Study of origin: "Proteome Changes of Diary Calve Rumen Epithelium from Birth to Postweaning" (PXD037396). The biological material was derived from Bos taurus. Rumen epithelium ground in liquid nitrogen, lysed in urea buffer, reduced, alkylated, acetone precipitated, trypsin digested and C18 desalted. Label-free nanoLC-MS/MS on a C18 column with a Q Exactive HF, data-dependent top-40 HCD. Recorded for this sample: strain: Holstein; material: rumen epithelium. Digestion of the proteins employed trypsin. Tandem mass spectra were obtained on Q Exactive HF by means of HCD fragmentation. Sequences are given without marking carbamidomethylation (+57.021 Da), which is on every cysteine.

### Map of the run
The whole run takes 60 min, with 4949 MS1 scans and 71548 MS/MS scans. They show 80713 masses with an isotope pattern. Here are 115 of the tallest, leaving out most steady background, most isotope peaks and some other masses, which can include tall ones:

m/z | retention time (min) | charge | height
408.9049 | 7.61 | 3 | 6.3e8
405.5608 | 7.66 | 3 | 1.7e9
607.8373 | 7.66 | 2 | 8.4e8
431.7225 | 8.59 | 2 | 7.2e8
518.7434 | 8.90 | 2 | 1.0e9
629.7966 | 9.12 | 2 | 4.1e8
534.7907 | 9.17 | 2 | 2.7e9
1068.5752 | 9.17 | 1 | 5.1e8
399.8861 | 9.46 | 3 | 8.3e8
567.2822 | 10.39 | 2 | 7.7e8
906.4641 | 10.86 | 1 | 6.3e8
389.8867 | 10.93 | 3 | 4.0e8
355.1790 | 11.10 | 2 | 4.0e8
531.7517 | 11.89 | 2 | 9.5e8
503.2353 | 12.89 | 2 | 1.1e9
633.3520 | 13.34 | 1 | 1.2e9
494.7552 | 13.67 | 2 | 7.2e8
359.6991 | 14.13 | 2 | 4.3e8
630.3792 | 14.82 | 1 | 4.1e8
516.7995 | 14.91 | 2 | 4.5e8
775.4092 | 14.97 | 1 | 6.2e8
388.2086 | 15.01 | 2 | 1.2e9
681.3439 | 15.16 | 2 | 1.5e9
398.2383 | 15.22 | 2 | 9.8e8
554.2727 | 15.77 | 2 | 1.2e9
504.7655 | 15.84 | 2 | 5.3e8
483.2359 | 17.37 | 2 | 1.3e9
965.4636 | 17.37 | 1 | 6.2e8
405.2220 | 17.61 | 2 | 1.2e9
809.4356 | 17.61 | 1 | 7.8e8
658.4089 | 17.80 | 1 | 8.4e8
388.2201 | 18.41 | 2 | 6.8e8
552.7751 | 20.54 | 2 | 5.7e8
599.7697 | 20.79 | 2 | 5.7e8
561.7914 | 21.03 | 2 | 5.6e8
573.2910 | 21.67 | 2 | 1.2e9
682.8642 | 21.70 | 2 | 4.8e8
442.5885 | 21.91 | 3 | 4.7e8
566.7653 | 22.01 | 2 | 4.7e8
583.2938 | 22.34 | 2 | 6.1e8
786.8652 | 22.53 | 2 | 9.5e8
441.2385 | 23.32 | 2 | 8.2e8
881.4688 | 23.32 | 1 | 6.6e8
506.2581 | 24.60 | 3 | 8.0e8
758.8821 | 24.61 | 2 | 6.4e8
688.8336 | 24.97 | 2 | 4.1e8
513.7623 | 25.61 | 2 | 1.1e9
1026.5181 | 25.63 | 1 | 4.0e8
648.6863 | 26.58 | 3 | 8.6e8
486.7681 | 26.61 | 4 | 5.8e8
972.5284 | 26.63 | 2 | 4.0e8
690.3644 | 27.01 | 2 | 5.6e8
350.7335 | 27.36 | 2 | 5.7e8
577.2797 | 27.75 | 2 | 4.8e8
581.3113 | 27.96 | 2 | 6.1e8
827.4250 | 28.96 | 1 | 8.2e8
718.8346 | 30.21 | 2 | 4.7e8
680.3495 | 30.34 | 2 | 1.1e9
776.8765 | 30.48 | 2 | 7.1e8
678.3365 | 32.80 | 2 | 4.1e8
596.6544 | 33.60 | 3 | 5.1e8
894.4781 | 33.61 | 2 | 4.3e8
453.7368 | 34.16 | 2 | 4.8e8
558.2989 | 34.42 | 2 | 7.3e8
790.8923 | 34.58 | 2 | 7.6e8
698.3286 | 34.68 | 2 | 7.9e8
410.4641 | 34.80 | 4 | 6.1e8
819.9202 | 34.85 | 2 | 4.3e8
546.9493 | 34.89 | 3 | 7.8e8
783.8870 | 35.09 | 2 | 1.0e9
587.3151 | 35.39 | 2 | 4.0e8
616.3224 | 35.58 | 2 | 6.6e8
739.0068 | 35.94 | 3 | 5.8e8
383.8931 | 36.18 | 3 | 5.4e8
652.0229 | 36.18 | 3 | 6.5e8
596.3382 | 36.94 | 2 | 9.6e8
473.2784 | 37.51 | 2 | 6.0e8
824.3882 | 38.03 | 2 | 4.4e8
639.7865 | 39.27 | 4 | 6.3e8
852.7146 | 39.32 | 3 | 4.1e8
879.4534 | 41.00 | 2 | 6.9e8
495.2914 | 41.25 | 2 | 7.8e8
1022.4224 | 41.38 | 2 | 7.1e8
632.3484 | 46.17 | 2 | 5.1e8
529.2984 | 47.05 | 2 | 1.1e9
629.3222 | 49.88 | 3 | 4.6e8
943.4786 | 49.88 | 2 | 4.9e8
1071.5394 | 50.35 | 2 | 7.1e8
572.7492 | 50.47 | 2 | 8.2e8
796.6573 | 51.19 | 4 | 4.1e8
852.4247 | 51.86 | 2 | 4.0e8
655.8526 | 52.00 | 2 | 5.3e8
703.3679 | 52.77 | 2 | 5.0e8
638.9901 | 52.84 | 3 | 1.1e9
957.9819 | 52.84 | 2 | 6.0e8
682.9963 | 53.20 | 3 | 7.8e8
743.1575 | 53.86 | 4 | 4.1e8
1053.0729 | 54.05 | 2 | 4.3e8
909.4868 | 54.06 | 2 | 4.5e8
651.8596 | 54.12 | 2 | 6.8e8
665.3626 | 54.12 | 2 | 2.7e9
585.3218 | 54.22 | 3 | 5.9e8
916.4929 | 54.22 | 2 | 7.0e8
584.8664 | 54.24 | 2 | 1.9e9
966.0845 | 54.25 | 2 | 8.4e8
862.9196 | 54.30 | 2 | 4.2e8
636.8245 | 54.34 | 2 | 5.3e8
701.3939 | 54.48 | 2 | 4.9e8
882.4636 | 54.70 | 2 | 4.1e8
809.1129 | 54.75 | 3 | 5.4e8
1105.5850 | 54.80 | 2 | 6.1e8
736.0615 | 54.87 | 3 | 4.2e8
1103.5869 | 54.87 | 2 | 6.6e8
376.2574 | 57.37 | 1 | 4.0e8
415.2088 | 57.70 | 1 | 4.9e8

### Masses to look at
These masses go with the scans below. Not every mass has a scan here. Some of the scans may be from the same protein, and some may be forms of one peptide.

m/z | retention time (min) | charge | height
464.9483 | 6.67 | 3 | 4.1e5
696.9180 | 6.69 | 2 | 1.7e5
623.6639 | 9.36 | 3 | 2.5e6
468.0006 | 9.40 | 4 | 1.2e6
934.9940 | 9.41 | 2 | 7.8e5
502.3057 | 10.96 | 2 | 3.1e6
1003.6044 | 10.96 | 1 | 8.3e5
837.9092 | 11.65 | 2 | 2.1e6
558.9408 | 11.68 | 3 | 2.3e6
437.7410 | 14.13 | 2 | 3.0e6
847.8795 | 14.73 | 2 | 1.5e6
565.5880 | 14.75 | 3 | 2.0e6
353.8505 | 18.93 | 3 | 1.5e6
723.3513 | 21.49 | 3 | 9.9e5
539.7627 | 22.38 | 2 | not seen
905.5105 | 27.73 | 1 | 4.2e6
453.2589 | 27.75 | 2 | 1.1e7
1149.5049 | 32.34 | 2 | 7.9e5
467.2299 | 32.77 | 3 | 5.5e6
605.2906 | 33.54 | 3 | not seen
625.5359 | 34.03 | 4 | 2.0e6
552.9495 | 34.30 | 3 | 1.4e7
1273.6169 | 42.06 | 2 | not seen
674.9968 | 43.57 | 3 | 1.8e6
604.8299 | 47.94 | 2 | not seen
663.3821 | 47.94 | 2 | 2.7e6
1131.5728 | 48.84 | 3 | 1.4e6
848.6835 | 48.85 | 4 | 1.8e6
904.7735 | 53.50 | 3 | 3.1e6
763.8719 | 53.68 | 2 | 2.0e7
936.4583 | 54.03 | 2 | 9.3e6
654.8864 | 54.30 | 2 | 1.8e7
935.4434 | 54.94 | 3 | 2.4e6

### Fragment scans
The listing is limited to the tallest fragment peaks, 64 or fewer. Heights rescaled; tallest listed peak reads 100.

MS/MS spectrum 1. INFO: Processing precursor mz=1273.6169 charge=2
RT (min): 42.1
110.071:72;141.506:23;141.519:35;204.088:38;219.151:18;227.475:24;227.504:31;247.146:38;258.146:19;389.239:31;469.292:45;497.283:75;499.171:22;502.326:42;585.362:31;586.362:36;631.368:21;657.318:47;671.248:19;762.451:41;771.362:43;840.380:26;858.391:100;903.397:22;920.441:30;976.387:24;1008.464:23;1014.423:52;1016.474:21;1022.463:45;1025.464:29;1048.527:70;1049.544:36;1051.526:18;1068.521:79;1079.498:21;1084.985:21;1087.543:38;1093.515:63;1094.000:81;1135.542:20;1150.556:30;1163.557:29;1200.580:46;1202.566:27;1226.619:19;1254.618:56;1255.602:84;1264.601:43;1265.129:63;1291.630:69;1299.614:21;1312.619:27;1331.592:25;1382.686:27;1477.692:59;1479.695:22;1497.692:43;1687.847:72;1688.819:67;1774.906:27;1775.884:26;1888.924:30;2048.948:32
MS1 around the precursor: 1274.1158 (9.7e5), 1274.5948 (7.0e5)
Top candidate: FVIHCNSPIWGADKCEELLEK with an M+1 precursor (confidence 99%)
Protein: Core histone macro-H2A (MACROH2A1, A0AAA9TLZ5)
Fragment assignments: 110.071 is immonium H, 219.151 is a(2), 247.146 is b(2), 258.146 is y(2)-H2O, 389.239 is y(3), 469.292 is a(4), 497.283 is b(4), 499.171 is internal-HCNS, 502.326 is y(4), 631.368 is y(5), 657.318 is b(5), 771.362 is b(6), 840.380 is b(7)-H2O, 858.391 is b(7), 903.397 is y(7)-NH3, 920.441 is y(7), 1016.474 is y(17)-NH3++, 1022.463 is b(17)++, 1048.527 is y(8), 1068.521 is b(9), 1084.985 is y(18)-NH3++, 1093.515 is y(18)++, 1135.542 is b(19)++, 1163.557 is y(9), 1226.619 is a(10), 1254.618 is b(10), 1264.601 is precursor-NH3++, 1291.630 is y(11), 1382.686 is b(12), 1477.692 is y(12), 1479.695 is b(13)-H2O, 1497.692 is b(13), 1687.847 is y(14), 1888.924 is y(16), 2048.948 is y(17)

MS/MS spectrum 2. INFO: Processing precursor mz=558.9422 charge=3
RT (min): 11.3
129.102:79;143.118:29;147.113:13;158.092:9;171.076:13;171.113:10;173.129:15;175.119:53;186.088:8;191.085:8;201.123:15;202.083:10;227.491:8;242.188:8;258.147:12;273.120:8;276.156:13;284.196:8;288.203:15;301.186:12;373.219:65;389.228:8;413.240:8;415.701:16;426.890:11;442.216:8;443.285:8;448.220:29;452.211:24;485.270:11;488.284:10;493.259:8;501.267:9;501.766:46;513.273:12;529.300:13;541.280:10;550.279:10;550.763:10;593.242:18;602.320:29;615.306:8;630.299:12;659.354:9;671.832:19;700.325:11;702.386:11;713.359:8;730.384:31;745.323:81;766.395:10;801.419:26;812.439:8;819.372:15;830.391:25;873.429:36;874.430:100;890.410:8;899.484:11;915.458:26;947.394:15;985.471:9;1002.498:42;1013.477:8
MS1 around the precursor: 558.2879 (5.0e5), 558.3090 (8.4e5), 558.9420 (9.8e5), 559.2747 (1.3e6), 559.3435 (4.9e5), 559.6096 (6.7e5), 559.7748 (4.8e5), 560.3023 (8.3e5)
Top candidate: KTEAVQQACNQELR (confidence 90%)
Protein: DNA fragmentation factor subunit alpha (DFFA, Q0VC37)
Fragment assignments: 158.092 is y(1)-NH3, 175.119 is y(1), 288.203 is y(2), 529.300 is b(5), 659.354 is y(5), 819.372 is y(6), 890.410 is y(7)
Probable second peptide in the scan: NFRPDDPTR/2 at m/z 559.27, with 373.219 is y(3), 630.299 is b(5), 700.325 is y(6), 745.323 is b(6)

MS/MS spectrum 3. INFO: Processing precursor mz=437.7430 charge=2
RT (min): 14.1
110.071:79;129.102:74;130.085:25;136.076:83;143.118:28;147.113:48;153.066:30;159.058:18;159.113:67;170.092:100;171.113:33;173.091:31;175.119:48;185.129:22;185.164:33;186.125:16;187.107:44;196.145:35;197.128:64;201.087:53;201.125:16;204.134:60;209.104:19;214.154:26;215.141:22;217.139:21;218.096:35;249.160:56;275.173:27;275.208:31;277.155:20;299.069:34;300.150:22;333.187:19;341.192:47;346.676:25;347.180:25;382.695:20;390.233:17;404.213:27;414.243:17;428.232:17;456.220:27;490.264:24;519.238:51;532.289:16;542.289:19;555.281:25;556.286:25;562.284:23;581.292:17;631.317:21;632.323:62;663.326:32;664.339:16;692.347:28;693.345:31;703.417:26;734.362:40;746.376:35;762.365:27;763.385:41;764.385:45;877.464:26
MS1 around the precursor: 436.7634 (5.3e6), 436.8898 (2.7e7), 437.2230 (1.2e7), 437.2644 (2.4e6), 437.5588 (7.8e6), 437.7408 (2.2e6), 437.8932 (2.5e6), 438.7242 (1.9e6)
Top candidate: KGIAGDWK (confidence 75%); QILDEAGK with an M+1 precursor (confidence 10%); none of these (confidence 15%)
Protein: Sulfotransferase 1B1 (SULT1B1, Q3T0Y3), if the peptide is right
Fragment assignments, assuming the first: 129.102 is y(1)-H2O, 130.085 is y(1)-NH3, 147.113 is y(1), 186.125 is b(2), 333.187 is y(2), 542.289 is b(6), 746.376 is y(7)

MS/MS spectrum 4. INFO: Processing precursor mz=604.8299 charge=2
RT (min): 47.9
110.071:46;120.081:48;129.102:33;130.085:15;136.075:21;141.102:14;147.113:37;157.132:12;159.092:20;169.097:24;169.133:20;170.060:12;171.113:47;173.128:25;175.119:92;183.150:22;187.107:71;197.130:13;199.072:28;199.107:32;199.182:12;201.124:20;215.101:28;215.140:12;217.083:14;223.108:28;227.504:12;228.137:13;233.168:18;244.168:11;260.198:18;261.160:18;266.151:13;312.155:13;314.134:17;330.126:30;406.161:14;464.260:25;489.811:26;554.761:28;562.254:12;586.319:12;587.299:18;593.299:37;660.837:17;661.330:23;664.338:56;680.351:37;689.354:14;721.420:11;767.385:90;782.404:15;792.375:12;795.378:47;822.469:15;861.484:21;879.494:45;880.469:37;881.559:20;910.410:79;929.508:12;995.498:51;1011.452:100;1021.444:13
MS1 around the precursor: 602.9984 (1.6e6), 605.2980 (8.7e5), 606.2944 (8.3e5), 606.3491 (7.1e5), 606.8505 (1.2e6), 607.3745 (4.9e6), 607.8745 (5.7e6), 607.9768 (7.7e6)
Top candidate: (ac)-SSLGTSFVQIK (confidence 90%)
Protein: Mitogen-activated protein kinase kinase kinase 20 (MAP3K20, A0A3Q1LH95)
Fragment assignments: 120.081 is immonium F, 129.102 is y(1)-H2O, 130.085 is y(1)-NH3, 147.113 is y(1), 199.072 is b(2)-H2O, 217.083 is b(2), 260.198 is y(2), 312.155 is b(3)-H2O, 721.420 is y(6), 822.469 is y(7), 861.484 is y(8)-H2O, 879.494 is y(8)

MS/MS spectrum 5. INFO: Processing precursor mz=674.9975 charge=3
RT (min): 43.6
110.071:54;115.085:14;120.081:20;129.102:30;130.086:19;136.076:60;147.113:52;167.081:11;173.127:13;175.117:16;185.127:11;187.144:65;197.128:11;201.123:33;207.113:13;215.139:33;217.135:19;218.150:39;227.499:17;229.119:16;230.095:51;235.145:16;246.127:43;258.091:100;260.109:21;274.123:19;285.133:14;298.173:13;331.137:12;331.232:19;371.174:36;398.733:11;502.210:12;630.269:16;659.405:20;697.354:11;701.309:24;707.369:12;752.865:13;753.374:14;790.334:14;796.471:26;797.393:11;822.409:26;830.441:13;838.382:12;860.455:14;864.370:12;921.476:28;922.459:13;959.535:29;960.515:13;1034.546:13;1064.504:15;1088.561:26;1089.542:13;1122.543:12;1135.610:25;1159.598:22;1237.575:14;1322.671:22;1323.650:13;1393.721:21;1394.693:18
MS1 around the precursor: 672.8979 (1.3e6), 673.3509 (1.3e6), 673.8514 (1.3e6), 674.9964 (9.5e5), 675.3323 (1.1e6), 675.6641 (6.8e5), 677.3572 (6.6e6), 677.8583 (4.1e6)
Top candidate: PCIMQAYAEYHQSILAK (confidence 99%)
Protein: Programmed cell death 6-interacting protein (PDCD6IP, E1BKM4)
Fragment assignments: 110.071 is immonium H, 129.102 is y(1)-H2O, 130.086 is y(1)-NH3, 136.076 is immonium Y, 147.113 is y(1), 185.127 is internal-LA, 201.123 is y(2)-NH3, 218.150 is y(2), 230.095 is a(2), 246.127 is internal-CI-CO, 258.091 is b(2), 274.123 is internal-CI, 331.232 is y(3), 371.174 is b(3), 398.733 is y(7)++, 502.210 is b(4), 630.269 is b(5), 659.405 is y(6), 697.354 is y(12)++, 701.309 is b(6), 752.865 is y(13)-NH3++, 753.374 is y(13)-NH3++ 13C, 790.334 is b(13)++, 796.471 is y(7), 838.382 is b(14)-NH3++, 864.370 is b(7), 959.535 is y(8), 1088.561 is y(9), 1159.598 is y(10), 1322.671 is y(11), 1393.721 is y(12)

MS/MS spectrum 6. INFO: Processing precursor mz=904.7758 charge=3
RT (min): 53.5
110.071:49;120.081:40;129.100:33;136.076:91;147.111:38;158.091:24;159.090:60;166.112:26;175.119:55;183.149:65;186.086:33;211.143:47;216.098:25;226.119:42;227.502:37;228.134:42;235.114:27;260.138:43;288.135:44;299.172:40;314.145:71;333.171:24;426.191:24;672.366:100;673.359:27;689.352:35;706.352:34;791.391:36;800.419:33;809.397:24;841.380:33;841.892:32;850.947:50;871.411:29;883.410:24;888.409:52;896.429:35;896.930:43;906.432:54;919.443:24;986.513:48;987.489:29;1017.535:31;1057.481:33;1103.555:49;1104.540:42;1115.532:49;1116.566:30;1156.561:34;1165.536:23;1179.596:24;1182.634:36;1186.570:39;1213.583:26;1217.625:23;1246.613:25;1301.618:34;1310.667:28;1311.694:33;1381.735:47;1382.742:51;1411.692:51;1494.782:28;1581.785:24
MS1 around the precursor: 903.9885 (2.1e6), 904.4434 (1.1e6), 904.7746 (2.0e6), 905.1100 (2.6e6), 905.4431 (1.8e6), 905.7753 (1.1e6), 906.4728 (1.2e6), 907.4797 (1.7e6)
Top candidate: DKLGDQDVWMLPQAEWQPGETLR (confidence 90%)
Protein: Large ribosomal subunit protein mL46 (MRPL46, Q3SZ22)
Fragment assignments: 158.091 is y(1)-NH3, 159.090 is immonium W, 175.119 is y(1), 226.119 is b(2)-H2O, 672.366 is y(6), 706.352 is y(12)++, 800.419 is y(7), 871.411 is b(8), 986.513 is y(8), 1057.481 is b(9), 1115.532 is y(9), 1186.570 is y(10), 1301.618 is b(11), 1411.692 is y(12)

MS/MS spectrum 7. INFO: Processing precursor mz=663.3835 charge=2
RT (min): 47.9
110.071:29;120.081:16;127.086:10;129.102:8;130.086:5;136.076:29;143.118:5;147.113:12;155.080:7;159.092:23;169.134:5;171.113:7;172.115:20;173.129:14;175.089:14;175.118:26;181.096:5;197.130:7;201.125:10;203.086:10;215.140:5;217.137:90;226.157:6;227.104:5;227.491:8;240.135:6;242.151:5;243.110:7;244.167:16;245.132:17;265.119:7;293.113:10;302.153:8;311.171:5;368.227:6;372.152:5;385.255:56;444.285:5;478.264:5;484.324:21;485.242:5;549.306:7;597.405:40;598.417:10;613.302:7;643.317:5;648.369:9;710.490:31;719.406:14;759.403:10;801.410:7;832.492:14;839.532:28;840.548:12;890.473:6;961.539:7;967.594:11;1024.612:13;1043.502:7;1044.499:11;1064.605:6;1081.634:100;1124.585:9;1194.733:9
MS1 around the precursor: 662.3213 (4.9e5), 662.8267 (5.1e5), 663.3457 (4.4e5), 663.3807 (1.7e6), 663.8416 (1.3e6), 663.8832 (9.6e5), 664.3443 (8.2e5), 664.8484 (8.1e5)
Top candidate: MLGGQEILVPLR (confidence 99%)
Protein: Ubiquitin-like protein ISG15 (ISG15, O02741)
Fragment assignments: 143.118 is internal-LG-CO, 169.134 is internal-VP-CO, 171.113 is internal-LG, 175.118 is y(1), 197.130 is internal-VP, 217.137 is a(2), 243.110 is internal-GGQ, 245.132 is b(2), 302.153 is b(3), 368.227 is y(3)-NH3, 372.152 is internal-GGQE, 385.255 is y(3), 484.324 is y(4), 597.405 is y(5), 710.490 is y(6), 839.532 is y(7), 967.594 is y(8), 1024.612 is y(9), 1064.605 is y(10)-NH3, 1081.634 is y(10)

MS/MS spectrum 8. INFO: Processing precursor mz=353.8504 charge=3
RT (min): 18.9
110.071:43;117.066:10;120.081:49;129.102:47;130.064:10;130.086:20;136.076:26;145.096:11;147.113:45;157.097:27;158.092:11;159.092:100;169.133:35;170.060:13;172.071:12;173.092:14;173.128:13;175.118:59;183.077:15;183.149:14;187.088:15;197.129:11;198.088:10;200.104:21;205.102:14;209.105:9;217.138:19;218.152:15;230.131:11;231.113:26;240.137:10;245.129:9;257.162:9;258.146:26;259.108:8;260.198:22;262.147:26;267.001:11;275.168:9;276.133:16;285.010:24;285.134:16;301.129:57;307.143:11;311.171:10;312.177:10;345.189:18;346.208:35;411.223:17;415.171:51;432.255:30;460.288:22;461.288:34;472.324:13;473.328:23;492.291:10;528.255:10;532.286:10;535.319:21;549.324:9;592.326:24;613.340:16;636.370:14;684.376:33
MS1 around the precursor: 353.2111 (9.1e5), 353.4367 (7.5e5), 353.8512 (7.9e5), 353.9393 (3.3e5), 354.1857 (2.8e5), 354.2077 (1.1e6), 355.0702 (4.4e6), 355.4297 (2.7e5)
Top candidate: YHNLWAQK (confidence 99%)
Protein: NAD(P)H oxidase (H2O2-forming) (DUOX2, E1BMS3)
Fragment assignments: 110.071 is immonium H, 129.102 is y(1)-H2O, 130.086 is y(1)-NH3, 136.076 is immonium Y, 147.113 is y(1), 159.092 is immonium W, 257.162 is y(2)-H2O, 258.146 is y(2)-NH3, 275.168 is y(2), 301.129 is b(2), 346.208 is y(3), 415.171 is b(3), 528.255 is b(4), 532.286 is y(4)

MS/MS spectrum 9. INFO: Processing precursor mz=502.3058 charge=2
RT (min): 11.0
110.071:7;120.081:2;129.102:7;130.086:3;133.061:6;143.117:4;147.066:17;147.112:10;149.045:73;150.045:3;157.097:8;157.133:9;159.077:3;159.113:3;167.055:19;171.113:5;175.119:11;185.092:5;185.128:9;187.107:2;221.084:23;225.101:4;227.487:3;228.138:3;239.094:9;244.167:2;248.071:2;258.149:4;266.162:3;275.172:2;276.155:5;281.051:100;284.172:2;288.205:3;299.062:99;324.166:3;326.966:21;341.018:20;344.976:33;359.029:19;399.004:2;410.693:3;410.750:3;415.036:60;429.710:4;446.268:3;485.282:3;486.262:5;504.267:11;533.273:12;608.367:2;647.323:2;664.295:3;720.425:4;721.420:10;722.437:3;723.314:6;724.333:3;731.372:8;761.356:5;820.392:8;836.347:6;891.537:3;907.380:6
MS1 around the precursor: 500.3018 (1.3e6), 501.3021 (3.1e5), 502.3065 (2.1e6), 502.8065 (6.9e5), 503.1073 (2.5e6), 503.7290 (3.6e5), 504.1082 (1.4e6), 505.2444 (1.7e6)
Top candidate: LAVSHVIHK (confidence 90%)
Protein: Endopin 2B (Q5J801)
Fragment assignments: 110.071 is immonium H, 129.102 is y(1)-H2O, 130.086 is y(1)-NH3, 147.112 is y(1), 157.133 is a(2), 185.128 is b(2), 266.162 is y(2)-H2O, 284.172 is y(2), 720.425 is y(6)

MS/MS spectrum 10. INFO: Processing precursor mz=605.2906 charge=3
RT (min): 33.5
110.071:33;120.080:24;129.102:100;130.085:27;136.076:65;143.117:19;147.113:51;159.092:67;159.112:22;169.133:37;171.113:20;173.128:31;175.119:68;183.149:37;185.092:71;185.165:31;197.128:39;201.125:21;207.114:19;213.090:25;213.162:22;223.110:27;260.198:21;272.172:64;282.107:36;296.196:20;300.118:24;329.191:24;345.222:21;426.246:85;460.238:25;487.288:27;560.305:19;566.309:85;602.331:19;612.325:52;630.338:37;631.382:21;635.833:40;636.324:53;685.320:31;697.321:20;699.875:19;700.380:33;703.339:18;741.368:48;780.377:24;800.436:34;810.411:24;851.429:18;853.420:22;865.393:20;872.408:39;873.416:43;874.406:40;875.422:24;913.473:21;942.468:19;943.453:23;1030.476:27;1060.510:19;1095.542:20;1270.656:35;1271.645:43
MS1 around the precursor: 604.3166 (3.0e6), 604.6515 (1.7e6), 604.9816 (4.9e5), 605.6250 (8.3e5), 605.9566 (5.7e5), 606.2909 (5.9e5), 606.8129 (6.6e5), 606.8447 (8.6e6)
Top candidate: KEPASDGVSAMEWPGPR (confidence 99%)
Protein: NAD(P)H oxidase (H2O2-forming) (DUOX2, E1BMS3)
Fragment assignments: 159.092 is immonium W, 175.119 is y(1), 272.172 is y(2), 329.191 is y(3), 426.246 is y(4), 612.325 is y(5), 685.320 is b(7), 741.368 is y(6), 872.408 is y(7), 873.416 is y(7) 13C, 943.453 is y(8), 1030.476 is y(9)

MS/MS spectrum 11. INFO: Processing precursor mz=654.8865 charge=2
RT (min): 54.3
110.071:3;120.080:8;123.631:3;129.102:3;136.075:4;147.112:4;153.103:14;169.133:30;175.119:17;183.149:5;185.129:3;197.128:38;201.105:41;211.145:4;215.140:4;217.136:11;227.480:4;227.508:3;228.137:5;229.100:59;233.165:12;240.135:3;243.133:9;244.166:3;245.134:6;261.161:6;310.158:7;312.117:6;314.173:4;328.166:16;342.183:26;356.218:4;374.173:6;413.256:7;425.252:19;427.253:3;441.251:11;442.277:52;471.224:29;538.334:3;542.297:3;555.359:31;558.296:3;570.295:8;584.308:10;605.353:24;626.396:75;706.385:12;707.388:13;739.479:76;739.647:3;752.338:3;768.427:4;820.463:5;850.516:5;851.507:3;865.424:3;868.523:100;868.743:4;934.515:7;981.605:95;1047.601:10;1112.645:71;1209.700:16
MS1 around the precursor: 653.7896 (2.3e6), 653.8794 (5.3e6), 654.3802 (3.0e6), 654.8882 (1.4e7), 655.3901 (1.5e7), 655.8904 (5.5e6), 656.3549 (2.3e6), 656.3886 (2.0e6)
Top candidate: VPMLELALPGLR (confidence 99%)
Protein: Sulfotransferase 1B1 (SULT1B1, Q3T0Y3)
Fragment assignments: 169.133 is a(2), 175.119 is y(1), 183.149 is internal-LP-CO, 185.129 is internal-LA, 197.128 is b(2), 201.105 is internal-PM-CO, 211.145 is internal-LP, 215.140 is internal-LE-CO, 217.136 is internal-ML-CO, 229.100 is internal-PM, 243.133 is internal-LE, 245.134 is internal-ML, 310.158 is b(3)-H2O, 314.173 is internal-ELA, 328.166 is b(3), 342.183 is internal-PML, 356.218 is internal-LEL, 374.173 is internal-MLE, 413.256 is a(4), 425.252 is y(4)-NH3, 427.253 is internal-LELA, 441.251 is b(4), 442.277 is y(4), 471.224 is internal-PMLE, 538.334 is y(5)-NH3, 542.297 is a(5), 555.359 is y(5), 570.295 is b(5), 584.308 is internal-PMLEL, 605.353 is y(11)++, 626.396 is y(6), 739.479 is y(7), 850.516 is y(8)-H2O, 868.523 is y(8), 981.605 is y(9), 1112.645 is y(10), 1209.700 is y(11)

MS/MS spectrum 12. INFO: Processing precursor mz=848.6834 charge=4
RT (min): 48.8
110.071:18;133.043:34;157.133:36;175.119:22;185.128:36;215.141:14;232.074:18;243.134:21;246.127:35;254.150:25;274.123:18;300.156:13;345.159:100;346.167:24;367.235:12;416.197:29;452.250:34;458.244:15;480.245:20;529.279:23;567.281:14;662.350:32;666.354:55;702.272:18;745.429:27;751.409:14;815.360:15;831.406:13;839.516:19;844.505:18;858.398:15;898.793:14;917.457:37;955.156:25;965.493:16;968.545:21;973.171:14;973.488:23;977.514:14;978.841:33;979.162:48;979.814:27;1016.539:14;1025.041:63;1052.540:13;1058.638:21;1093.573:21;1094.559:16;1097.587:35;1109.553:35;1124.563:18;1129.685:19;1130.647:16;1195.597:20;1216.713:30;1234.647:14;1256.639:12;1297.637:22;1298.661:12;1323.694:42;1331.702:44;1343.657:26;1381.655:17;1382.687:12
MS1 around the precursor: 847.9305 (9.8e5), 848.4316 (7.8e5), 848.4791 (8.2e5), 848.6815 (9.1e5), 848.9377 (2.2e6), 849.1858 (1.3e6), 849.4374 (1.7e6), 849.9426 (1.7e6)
Top candidate: IACLALGTNEYHPFTLTSAPHEETLSLHIR (confidence 90%)
Protein: NAD(P)H oxidase (H2O2-forming) (DUOX2, E1BMS3)
Fragment assignments: 110.071 is immonium H, 133.043 is immonium C(cam), 157.133 is a(2), 175.119 is y(1), 185.128 is b(2), 215.141 is internal-TL, 232.074 is internal-AC, 246.127 is internal-CL-CO, 274.123 is internal-CL, 345.159 is b(3), 416.197 is internal-ACLA, 458.244 is b(4), 529.279 is b(5), 666.354 is y(11)++, 839.516 is y(7), 917.457 is y(24)+++, 955.156 is y(25)+++, 968.545 is y(8), 978.841 is y(26)+++, 1016.539 is y(27)+++, 1025.041 is y(18)++, 1093.573 is y(19)++, 1097.587 is y(9), 1234.647 is y(10), 1331.702 is y(11), 1343.657 is b(12)

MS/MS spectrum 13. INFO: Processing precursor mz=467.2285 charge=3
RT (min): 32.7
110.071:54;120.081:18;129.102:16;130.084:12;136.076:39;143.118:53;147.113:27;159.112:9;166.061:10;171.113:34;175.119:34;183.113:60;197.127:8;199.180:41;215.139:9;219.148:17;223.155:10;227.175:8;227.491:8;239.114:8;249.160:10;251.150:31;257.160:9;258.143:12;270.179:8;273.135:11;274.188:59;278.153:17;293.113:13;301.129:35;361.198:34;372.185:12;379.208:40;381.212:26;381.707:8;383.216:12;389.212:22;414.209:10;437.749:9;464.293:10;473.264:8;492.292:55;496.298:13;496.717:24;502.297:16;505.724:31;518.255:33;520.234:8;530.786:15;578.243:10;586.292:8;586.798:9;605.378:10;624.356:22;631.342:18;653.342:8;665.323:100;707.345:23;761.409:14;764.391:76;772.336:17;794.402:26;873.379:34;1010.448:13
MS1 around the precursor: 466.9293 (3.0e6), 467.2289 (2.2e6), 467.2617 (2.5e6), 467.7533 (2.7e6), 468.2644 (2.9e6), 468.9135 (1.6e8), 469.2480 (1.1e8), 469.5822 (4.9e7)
Top candidate: IIYHTSFEMMK (confidence 99%)
Protein: Sulfotransferase 1B1 (SULT1B1, Q3T0Y3)
Fragment assignments: 110.071 is immonium H, 120.081 is immonium F, 129.102 is y(1)-H2O, 130.084 is y(1)-NH3, 136.076 is immonium Y, 147.113 is y(1), 199.180 is a(2), 227.175 is b(2), 278.153 is y(2), 496.717 is y(8)-H2O++, 505.724 is y(8)++, 578.243 is y(9)-H2O++, 772.336 is y(6), 873.379 is y(7), 1010.448 is y(8)

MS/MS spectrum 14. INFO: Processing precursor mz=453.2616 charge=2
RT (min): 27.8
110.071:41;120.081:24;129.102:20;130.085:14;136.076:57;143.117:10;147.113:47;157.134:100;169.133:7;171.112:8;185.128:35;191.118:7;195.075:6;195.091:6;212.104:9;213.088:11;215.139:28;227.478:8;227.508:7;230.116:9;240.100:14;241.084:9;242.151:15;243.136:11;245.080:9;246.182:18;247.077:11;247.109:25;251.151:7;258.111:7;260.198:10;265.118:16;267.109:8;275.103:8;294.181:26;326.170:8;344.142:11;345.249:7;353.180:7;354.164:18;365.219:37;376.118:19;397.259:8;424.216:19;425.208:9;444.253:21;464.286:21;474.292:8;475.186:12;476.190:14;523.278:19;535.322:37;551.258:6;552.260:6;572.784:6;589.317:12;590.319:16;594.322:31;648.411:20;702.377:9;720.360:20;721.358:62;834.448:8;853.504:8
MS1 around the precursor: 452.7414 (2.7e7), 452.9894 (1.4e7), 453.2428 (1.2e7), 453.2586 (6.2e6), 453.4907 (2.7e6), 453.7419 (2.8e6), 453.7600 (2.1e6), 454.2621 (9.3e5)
Top candidate: QEIAVAFK (confidence 90%)
Protein: Annexin A5 (ANXA5, P81287)
Fragment assignments: 120.081 is immonium F, 129.102 is y(1)-H2O, 130.085 is y(1)-NH3, 147.113 is y(1), 230.116 is a(2), 240.100 is b(2)-H2O, 241.084 is b(2)-NH3, 242.151 is internal-AVA, 258.111 is b(2), 294.181 is y(2), 353.180 is b(3)-H2O, 354.164 is b(3)-NH3, 365.219 is y(3), 424.216 is b(4)-H2O, 425.208 is b(4)-NH3, 444.253 is precursor-H2O++, 464.286 is y(4), 535.322 is y(5), 594.322 is b(6)-H2O, 648.411 is y(6)
Probable second peptide in the scan: ALMDEVVK/2 at m/z 452.74, with 185.128 is b(2), 246.182 is y(2), 345.249 is y(3), 474.292 is y(4), 589.317 is y(5), 720.360 is y(6)

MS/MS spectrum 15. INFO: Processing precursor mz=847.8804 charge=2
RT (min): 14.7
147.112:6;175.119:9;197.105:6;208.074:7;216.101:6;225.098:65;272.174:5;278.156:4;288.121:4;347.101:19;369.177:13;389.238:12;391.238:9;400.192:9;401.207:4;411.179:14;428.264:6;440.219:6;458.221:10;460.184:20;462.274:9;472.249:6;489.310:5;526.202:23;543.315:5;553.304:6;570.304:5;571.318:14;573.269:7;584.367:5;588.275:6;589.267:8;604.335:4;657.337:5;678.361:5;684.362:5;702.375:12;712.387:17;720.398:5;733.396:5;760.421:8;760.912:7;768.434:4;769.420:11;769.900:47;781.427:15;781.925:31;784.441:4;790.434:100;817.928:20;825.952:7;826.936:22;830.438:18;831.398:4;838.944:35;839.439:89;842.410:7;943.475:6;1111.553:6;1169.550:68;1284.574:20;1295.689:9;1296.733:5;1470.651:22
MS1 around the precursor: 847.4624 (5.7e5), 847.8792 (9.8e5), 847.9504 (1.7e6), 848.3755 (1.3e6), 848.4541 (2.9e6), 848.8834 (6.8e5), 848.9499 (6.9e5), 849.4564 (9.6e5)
Top candidate: SHWDPETGQSPSNPR (confidence 99%)
Protein: NAD(P)H oxidase (H2O2-forming) (DUOX2, E1BMS3)
Fragment assignments: 175.119 is y(1), 197.105 is a(2), 225.098 is b(2), 272.174 is y(2), 288.121 is internal-ETG, 411.179 is b(3), 526.202 is b(4), 570.304 is y(5), 657.337 is y(6), 842.410 is y(8), 943.475 is y(9), 1169.550 is y(11), 1284.574 is y(12), 1470.651 is y(13)

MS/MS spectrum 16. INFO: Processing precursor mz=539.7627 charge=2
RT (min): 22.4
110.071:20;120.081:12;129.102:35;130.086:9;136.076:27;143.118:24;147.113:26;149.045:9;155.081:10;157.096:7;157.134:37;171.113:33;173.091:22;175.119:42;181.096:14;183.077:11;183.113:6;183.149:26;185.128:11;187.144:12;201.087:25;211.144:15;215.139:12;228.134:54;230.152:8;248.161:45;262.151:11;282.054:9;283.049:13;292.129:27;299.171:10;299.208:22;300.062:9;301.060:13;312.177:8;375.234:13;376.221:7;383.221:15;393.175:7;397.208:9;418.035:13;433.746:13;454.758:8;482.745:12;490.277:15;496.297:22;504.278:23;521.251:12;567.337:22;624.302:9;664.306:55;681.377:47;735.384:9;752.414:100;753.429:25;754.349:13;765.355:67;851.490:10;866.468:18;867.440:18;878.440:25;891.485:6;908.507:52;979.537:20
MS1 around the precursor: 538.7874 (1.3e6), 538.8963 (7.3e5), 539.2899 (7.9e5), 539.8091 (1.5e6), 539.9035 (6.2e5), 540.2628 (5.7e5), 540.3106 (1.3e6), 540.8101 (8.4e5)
Top candidate: EALTCELSR (confidence 99%)
Protein: NAD(P)H oxidase (H2O2-forming) (DUOX2, E1BMS3)
Fragment assignments: 173.091 is a(2), 175.119 is y(1), 183.077 is b(2)-H2O, 201.087 is b(2), 262.151 is y(2), 375.234 is y(3), 397.208 is b(4)-H2O, 504.278 is y(4), 664.306 is y(5), 765.355 is y(6), 878.440 is y(7)

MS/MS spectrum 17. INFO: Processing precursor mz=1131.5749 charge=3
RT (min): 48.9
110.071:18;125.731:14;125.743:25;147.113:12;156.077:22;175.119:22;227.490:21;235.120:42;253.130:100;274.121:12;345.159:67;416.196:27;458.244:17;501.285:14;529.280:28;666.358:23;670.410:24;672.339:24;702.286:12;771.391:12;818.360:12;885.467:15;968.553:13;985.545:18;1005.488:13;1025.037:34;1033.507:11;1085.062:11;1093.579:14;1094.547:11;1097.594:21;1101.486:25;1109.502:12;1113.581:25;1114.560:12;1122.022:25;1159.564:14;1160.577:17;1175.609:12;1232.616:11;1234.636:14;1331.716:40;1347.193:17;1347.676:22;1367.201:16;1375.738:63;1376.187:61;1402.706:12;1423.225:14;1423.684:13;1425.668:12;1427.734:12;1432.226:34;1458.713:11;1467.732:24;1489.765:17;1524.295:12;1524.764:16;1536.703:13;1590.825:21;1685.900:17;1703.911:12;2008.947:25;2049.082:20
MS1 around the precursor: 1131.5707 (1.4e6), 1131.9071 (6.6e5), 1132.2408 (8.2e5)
Top candidate: IACLALGTNEYHPFTLTSAPHEETLSLHIR with an M+1 precursor (confidence 85%); none of these (confidence 15%)
Protein: NAD(P)H oxidase (H2O2-forming) (DUOX2, E1BMS3)
Fragment assignments: 110.071 is immonium H, 175.119 is y(1), 345.159 is b(3), 416.196 is internal-ACLA, 458.244 is b(4), 501.285 is a(5), 529.280 is b(5), 666.358 is y(11)++, 968.553 is y(8), 1025.037 is y(18)++, 1085.062 is y(19)-NH3++, 1093.579 is y(19)++, 1097.594 is y(9), 1331.716 is y(11), 1423.225 is y(25)-H2O++, 1423.684 is b(13)-NH3, 1432.226 is y(25)++, 1467.732 is y(26)++, 1489.765 is y(13), 1524.295 is y(27)++, 1590.825 is y(14), 1685.900 is y(15)-H2O, 1703.911 is y(15), 2049.082 is y(18)

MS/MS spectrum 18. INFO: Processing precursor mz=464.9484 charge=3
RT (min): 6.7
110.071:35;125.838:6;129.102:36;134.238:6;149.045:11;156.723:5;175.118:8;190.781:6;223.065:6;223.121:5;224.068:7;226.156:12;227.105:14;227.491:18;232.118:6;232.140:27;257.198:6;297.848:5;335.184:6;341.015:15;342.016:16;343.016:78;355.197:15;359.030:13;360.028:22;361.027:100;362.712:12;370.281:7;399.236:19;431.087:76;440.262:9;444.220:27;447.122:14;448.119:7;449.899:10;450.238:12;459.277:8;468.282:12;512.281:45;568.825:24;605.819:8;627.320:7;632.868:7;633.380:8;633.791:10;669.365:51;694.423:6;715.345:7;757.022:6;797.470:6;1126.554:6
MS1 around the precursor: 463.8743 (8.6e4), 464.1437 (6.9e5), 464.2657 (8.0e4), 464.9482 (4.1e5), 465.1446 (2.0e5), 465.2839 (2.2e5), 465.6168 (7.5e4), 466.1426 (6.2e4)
Top candidate: KKLPEKPKPN(deam)GR (confidence 98%)
Protein: Metadherin (MTDH, A0A3Q1MQI0)
Fragment assignments: 129.102 is b(2)++, 175.118 is y(1), 232.140 is y(2), 257.198 is b(2), 335.184 is y(6)++, 355.197 is internal-PEK, 370.281 is b(3), 399.236 is y(7)++, 444.220 is y(4), 459.277 is precursor-NH3+++, 468.282 is internal-KLPE, 512.281 is y(9)++, 568.825 is y(10)++, 632.868 is y(11)++, 669.365 is y(6), 797.470 is y(7)

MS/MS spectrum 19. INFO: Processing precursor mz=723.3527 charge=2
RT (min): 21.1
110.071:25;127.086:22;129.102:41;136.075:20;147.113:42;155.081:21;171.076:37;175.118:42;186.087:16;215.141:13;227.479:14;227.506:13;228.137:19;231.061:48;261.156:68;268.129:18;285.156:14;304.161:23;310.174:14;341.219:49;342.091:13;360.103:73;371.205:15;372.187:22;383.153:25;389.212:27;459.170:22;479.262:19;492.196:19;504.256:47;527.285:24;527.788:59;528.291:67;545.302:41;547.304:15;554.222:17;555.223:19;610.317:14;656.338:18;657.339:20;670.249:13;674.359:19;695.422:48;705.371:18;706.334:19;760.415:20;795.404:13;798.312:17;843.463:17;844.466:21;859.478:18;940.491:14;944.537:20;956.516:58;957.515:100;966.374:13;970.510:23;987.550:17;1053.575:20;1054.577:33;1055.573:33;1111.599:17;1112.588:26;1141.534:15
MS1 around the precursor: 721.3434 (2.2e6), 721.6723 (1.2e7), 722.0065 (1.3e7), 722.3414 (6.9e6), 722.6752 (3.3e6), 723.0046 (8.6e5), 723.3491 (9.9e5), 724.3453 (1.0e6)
Top candidate: DDEVQVVR(cit)GHYK (confidence 90%)
Protein: Large ribosomal subunit protein uL24 (RPL26, P61257)
Fragment assignments: 110.071 is immonium H, 129.102 is y(1)-H2O, 136.075 is immonium Y, 147.113 is y(1), 231.061 is b(2), 310.174 is y(2), 342.091 is b(3)-H2O, 360.103 is b(3), 459.170 is b(4), 504.256 is y(4), 657.339 is y(11)-NH3++, 760.415 is y(6), 859.478 is y(7), 970.510 is y(8)-NH3, 987.550 is y(8)

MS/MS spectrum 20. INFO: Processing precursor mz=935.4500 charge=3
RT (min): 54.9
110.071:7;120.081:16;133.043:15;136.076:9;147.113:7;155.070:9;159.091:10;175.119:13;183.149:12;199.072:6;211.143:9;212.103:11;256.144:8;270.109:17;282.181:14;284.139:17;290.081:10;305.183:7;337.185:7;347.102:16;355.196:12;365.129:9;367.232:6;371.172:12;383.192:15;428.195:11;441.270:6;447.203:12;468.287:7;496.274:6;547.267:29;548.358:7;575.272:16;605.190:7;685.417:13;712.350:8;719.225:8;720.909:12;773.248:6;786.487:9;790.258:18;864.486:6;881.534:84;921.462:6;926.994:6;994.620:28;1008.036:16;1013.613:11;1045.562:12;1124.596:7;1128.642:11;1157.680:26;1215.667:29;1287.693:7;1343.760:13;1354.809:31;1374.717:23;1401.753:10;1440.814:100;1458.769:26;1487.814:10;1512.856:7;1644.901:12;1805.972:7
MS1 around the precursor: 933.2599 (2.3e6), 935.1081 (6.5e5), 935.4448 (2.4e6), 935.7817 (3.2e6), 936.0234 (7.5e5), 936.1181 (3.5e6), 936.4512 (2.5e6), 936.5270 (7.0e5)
Top candidate: ADCEENAPLCGFPWYLPVHFLIR (confidence 99%)
Protein: Endoplasmic reticulum metallopeptidase 1 (ERMP1, F1MI95)
Fragment assignments: 110.071 is immonium H, 120.081 is immonium F, 133.043 is immonium C(cam), 136.076 is immonium Y, 159.091 is immonium W, 175.119 is y(1), 183.149 is internal-PL-CO, 211.143 is internal-PL, 256.144 is internal-PW-CO, 282.181 is internal-APL, 284.139 is internal-PW, 290.081 is internal-CE, 347.102 is b(3), 365.129 is internal-CGF, 371.172 is internal-PLC, 428.195 is internal-PLCG, 441.270 is y(7)++, 447.203 is internal-PWY, 548.358 is y(4), 605.190 is b(5), 685.417 is y(5), 719.225 is b(6), 720.909 is y(11)++, 790.258 is b(7), 881.534 is y(7), 994.620 is y(8), 1008.036 is y(16)++, 1157.680 is y(9), 1343.760 is y(10), 1440.814 is y(11), 1644.901 is y(13)

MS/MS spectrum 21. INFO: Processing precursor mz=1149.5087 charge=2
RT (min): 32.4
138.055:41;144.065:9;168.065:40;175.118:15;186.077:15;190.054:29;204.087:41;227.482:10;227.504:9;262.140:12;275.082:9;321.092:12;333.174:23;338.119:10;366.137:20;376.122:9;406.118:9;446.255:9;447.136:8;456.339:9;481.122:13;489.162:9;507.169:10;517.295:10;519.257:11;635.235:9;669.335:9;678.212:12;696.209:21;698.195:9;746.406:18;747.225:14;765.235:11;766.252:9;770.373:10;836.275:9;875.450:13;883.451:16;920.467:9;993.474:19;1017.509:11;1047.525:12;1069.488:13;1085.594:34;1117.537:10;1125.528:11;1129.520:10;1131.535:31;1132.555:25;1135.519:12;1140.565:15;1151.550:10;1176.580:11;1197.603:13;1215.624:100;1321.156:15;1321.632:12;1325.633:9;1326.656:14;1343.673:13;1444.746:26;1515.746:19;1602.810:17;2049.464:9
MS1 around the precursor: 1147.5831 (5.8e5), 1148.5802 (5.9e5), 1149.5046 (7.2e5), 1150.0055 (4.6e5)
Top candidate: (ac)-M(ox)MCGGTSATQPATAETQAIADK (confidence 75%); (ac)-MM(ox)CGGTSATQPATAETQAIADK (confidence 20%)
Protein: Cystatin-B (CSTB, P25417)
Fragment assignments, assuming the first: 190.054 is b(1), 262.140 is y(2), 275.082 is internal-CGG, 321.092 is b(2), 333.174 is y(3), 406.118 is internal-MCGG, 446.255 is y(4), 481.122 is b(3), 517.295 is y(5), 678.212 is b(6)-H2O, 696.209 is b(6), 746.406 is y(7), 765.235 is b(7)-H2O, 836.275 is b(8)-H2O, 875.450 is y(8), 1047.525 is y(10), 1197.603 is y(12)-H2O, 1215.624 is y(12), 1326.656 is y(13)-NH3, 1343.673 is y(13), 1444.746 is y(14), 1515.746 is y(15), 1602.810 is y(16)

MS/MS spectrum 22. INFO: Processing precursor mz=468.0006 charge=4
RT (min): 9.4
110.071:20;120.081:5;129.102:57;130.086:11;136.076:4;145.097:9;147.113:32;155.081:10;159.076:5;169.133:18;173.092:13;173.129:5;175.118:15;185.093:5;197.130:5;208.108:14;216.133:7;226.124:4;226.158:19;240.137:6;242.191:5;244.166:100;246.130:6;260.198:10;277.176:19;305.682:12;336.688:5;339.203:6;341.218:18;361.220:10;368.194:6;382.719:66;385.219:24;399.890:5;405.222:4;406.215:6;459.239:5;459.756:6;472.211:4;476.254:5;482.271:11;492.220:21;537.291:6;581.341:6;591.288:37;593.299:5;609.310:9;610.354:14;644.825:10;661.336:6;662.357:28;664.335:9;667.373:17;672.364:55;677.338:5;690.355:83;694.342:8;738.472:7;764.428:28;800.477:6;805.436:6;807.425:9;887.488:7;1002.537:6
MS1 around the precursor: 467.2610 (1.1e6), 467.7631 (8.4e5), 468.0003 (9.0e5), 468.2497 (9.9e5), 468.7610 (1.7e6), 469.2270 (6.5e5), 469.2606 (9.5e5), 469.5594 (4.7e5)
Top candidate: KQQPVAGSADSKPVDVSR (confidence 99%)
Protein: Aminoacyl tRNA synthetase complex interacting multifunctional protein 1 (AIMP1, Q3ZBX5)
Fragment assignments: 120.081 is b(2)-H2O++, 175.118 is y(1), 240.137 is b(2)-NH3, 336.688 is y(6)++, 361.220 is y(3), 368.194 is b(3)-NH3, 385.219 is b(3), 476.254 is y(4), 482.271 is b(4), 537.291 is y(10)++, 581.341 is b(5), 609.310 is y(12)++, 644.825 is y(13)++, 672.364 is y(6), 800.477 is y(7), 887.488 is y(8), 1002.537 is y(9)

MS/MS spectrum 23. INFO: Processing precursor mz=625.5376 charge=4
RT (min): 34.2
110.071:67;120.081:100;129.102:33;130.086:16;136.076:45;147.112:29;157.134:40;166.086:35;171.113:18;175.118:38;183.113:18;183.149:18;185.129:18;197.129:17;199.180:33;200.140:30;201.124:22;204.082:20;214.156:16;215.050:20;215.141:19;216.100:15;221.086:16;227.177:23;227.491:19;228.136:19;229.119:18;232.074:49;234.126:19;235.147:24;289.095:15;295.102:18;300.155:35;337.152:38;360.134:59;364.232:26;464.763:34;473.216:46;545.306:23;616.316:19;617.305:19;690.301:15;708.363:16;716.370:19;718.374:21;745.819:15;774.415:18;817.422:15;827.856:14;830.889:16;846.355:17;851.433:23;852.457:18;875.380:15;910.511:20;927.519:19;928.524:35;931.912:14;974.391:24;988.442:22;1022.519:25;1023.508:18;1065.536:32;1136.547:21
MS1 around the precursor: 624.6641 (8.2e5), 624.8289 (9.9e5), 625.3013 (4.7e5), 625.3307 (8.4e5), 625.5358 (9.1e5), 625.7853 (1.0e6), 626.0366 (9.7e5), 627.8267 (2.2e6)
Top candidate: ACQLINQQDQAHFVHHYENF (confidence 90%)
Protein: NAD(P)H oxidase (H2O2-forming) (DUOX2, E1BMS3)
Fragment assignments: 110.071 is immonium H, 120.081 is immonium F, 136.076 is immonium Y, 166.086 is y(1), 204.082 is a(2), 232.074 is b(2), 360.134 is b(3), 473.216 is b(4), 827.856 is y(13)-NH3++, 846.355 is y(6)

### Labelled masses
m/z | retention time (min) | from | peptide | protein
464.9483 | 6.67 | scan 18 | KKLPEKPKPN(deam)GR | MTDH
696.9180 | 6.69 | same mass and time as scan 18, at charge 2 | KKLPEKPKPN(deam)GR | MTDH
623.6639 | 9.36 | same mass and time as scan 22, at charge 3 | KQQPVAGSADSKPVDVSR | AIMP1
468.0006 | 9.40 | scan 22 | KQQPVAGSADSKPVDVSR | AIMP1
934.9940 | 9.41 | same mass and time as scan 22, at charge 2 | KQQPVAGSADSKPVDVSR | AIMP1
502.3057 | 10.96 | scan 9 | LAVSHVIHK | Endopin 2B (Q5J801)
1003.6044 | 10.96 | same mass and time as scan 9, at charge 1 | LAVSHVIHK | Endopin 2B (Q5J801)
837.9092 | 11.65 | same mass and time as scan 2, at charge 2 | KTEAVQQACNQELR | DFFA
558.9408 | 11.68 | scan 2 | KTEAVQQACNQELR | DFFA
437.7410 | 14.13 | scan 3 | KGIAGDWK (uncertain) | SULT1B1, if the peptide is right
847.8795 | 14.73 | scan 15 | SHWDPETGQSPSNPR | DUOX2
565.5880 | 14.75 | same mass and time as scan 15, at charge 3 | SHWDPETGQSPSNPR | DUOX2
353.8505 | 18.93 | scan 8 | YHNLWAQK | DUOX2
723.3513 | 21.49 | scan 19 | DDEVQVVR(cit)GHYK | RPL26
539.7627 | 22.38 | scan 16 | EALTCELSR | DUOX2
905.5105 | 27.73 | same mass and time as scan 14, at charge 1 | QEIAVAFK | ANXA5
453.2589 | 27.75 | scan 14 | QEIAVAFK | ANXA5
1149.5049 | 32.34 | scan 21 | (ac)-M(ox)MCGGTSATQPATAETQAIADK (site uncertain) | CSTB
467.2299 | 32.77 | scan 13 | IIYHTSFEMMK | SULT1B1
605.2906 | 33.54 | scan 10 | KEPASDGVSAMEWPGPR | DUOX2
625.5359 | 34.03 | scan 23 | ACQLINQQDQAHFVHHYENF | DUOX2
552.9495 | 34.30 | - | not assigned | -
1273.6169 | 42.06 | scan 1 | FVIHCNSPIWGADKCEELLEK with an M+1 precursor | MACROH2A1
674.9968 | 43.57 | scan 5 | PCIMQAYAEYHQSILAK | PDCD6IP
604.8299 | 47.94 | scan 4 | (ac)-SSLGTSFVQIK | MAP3K20
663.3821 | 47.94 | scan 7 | MLGGQEILVPLR | ISG15
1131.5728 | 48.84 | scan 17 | IACLALGTNEYHPFTLTSAPHEETLSLHIR with an M+1 precursor | DUOX2
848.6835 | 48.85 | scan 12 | IACLALGTNEYHPFTLTSAPHEETLSLHIR | DUOX2
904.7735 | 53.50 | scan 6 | DKLGDQDVWMLPQAEWQPGETLR | MRPL46
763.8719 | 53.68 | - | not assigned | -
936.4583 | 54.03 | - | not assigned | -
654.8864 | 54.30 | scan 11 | VPMLELALPGLR | SULT1B1
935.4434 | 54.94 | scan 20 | ADCEENAPLCGFPWYLPVHFLIR | ERMP1

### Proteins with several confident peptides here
- Scans 8, 10, 12, 15, 16, 17 and 23: 6 peptides of NAD(P)H oxidase (H2O2-forming) (DUOX2, E1BMS3). These scans cover residues 155-169, 261-268, 640-656, 800-808, 1302-1331 and 1526-1545 of its 1545 residues.
- Scans 11 and 13: 2 peptides of Sulfotransferase 1B1 (SULT1B1, Q3T0Y3). These scans cover residues 79-90 and 224-234 of its 296 residues. Scan 3 may belong here too.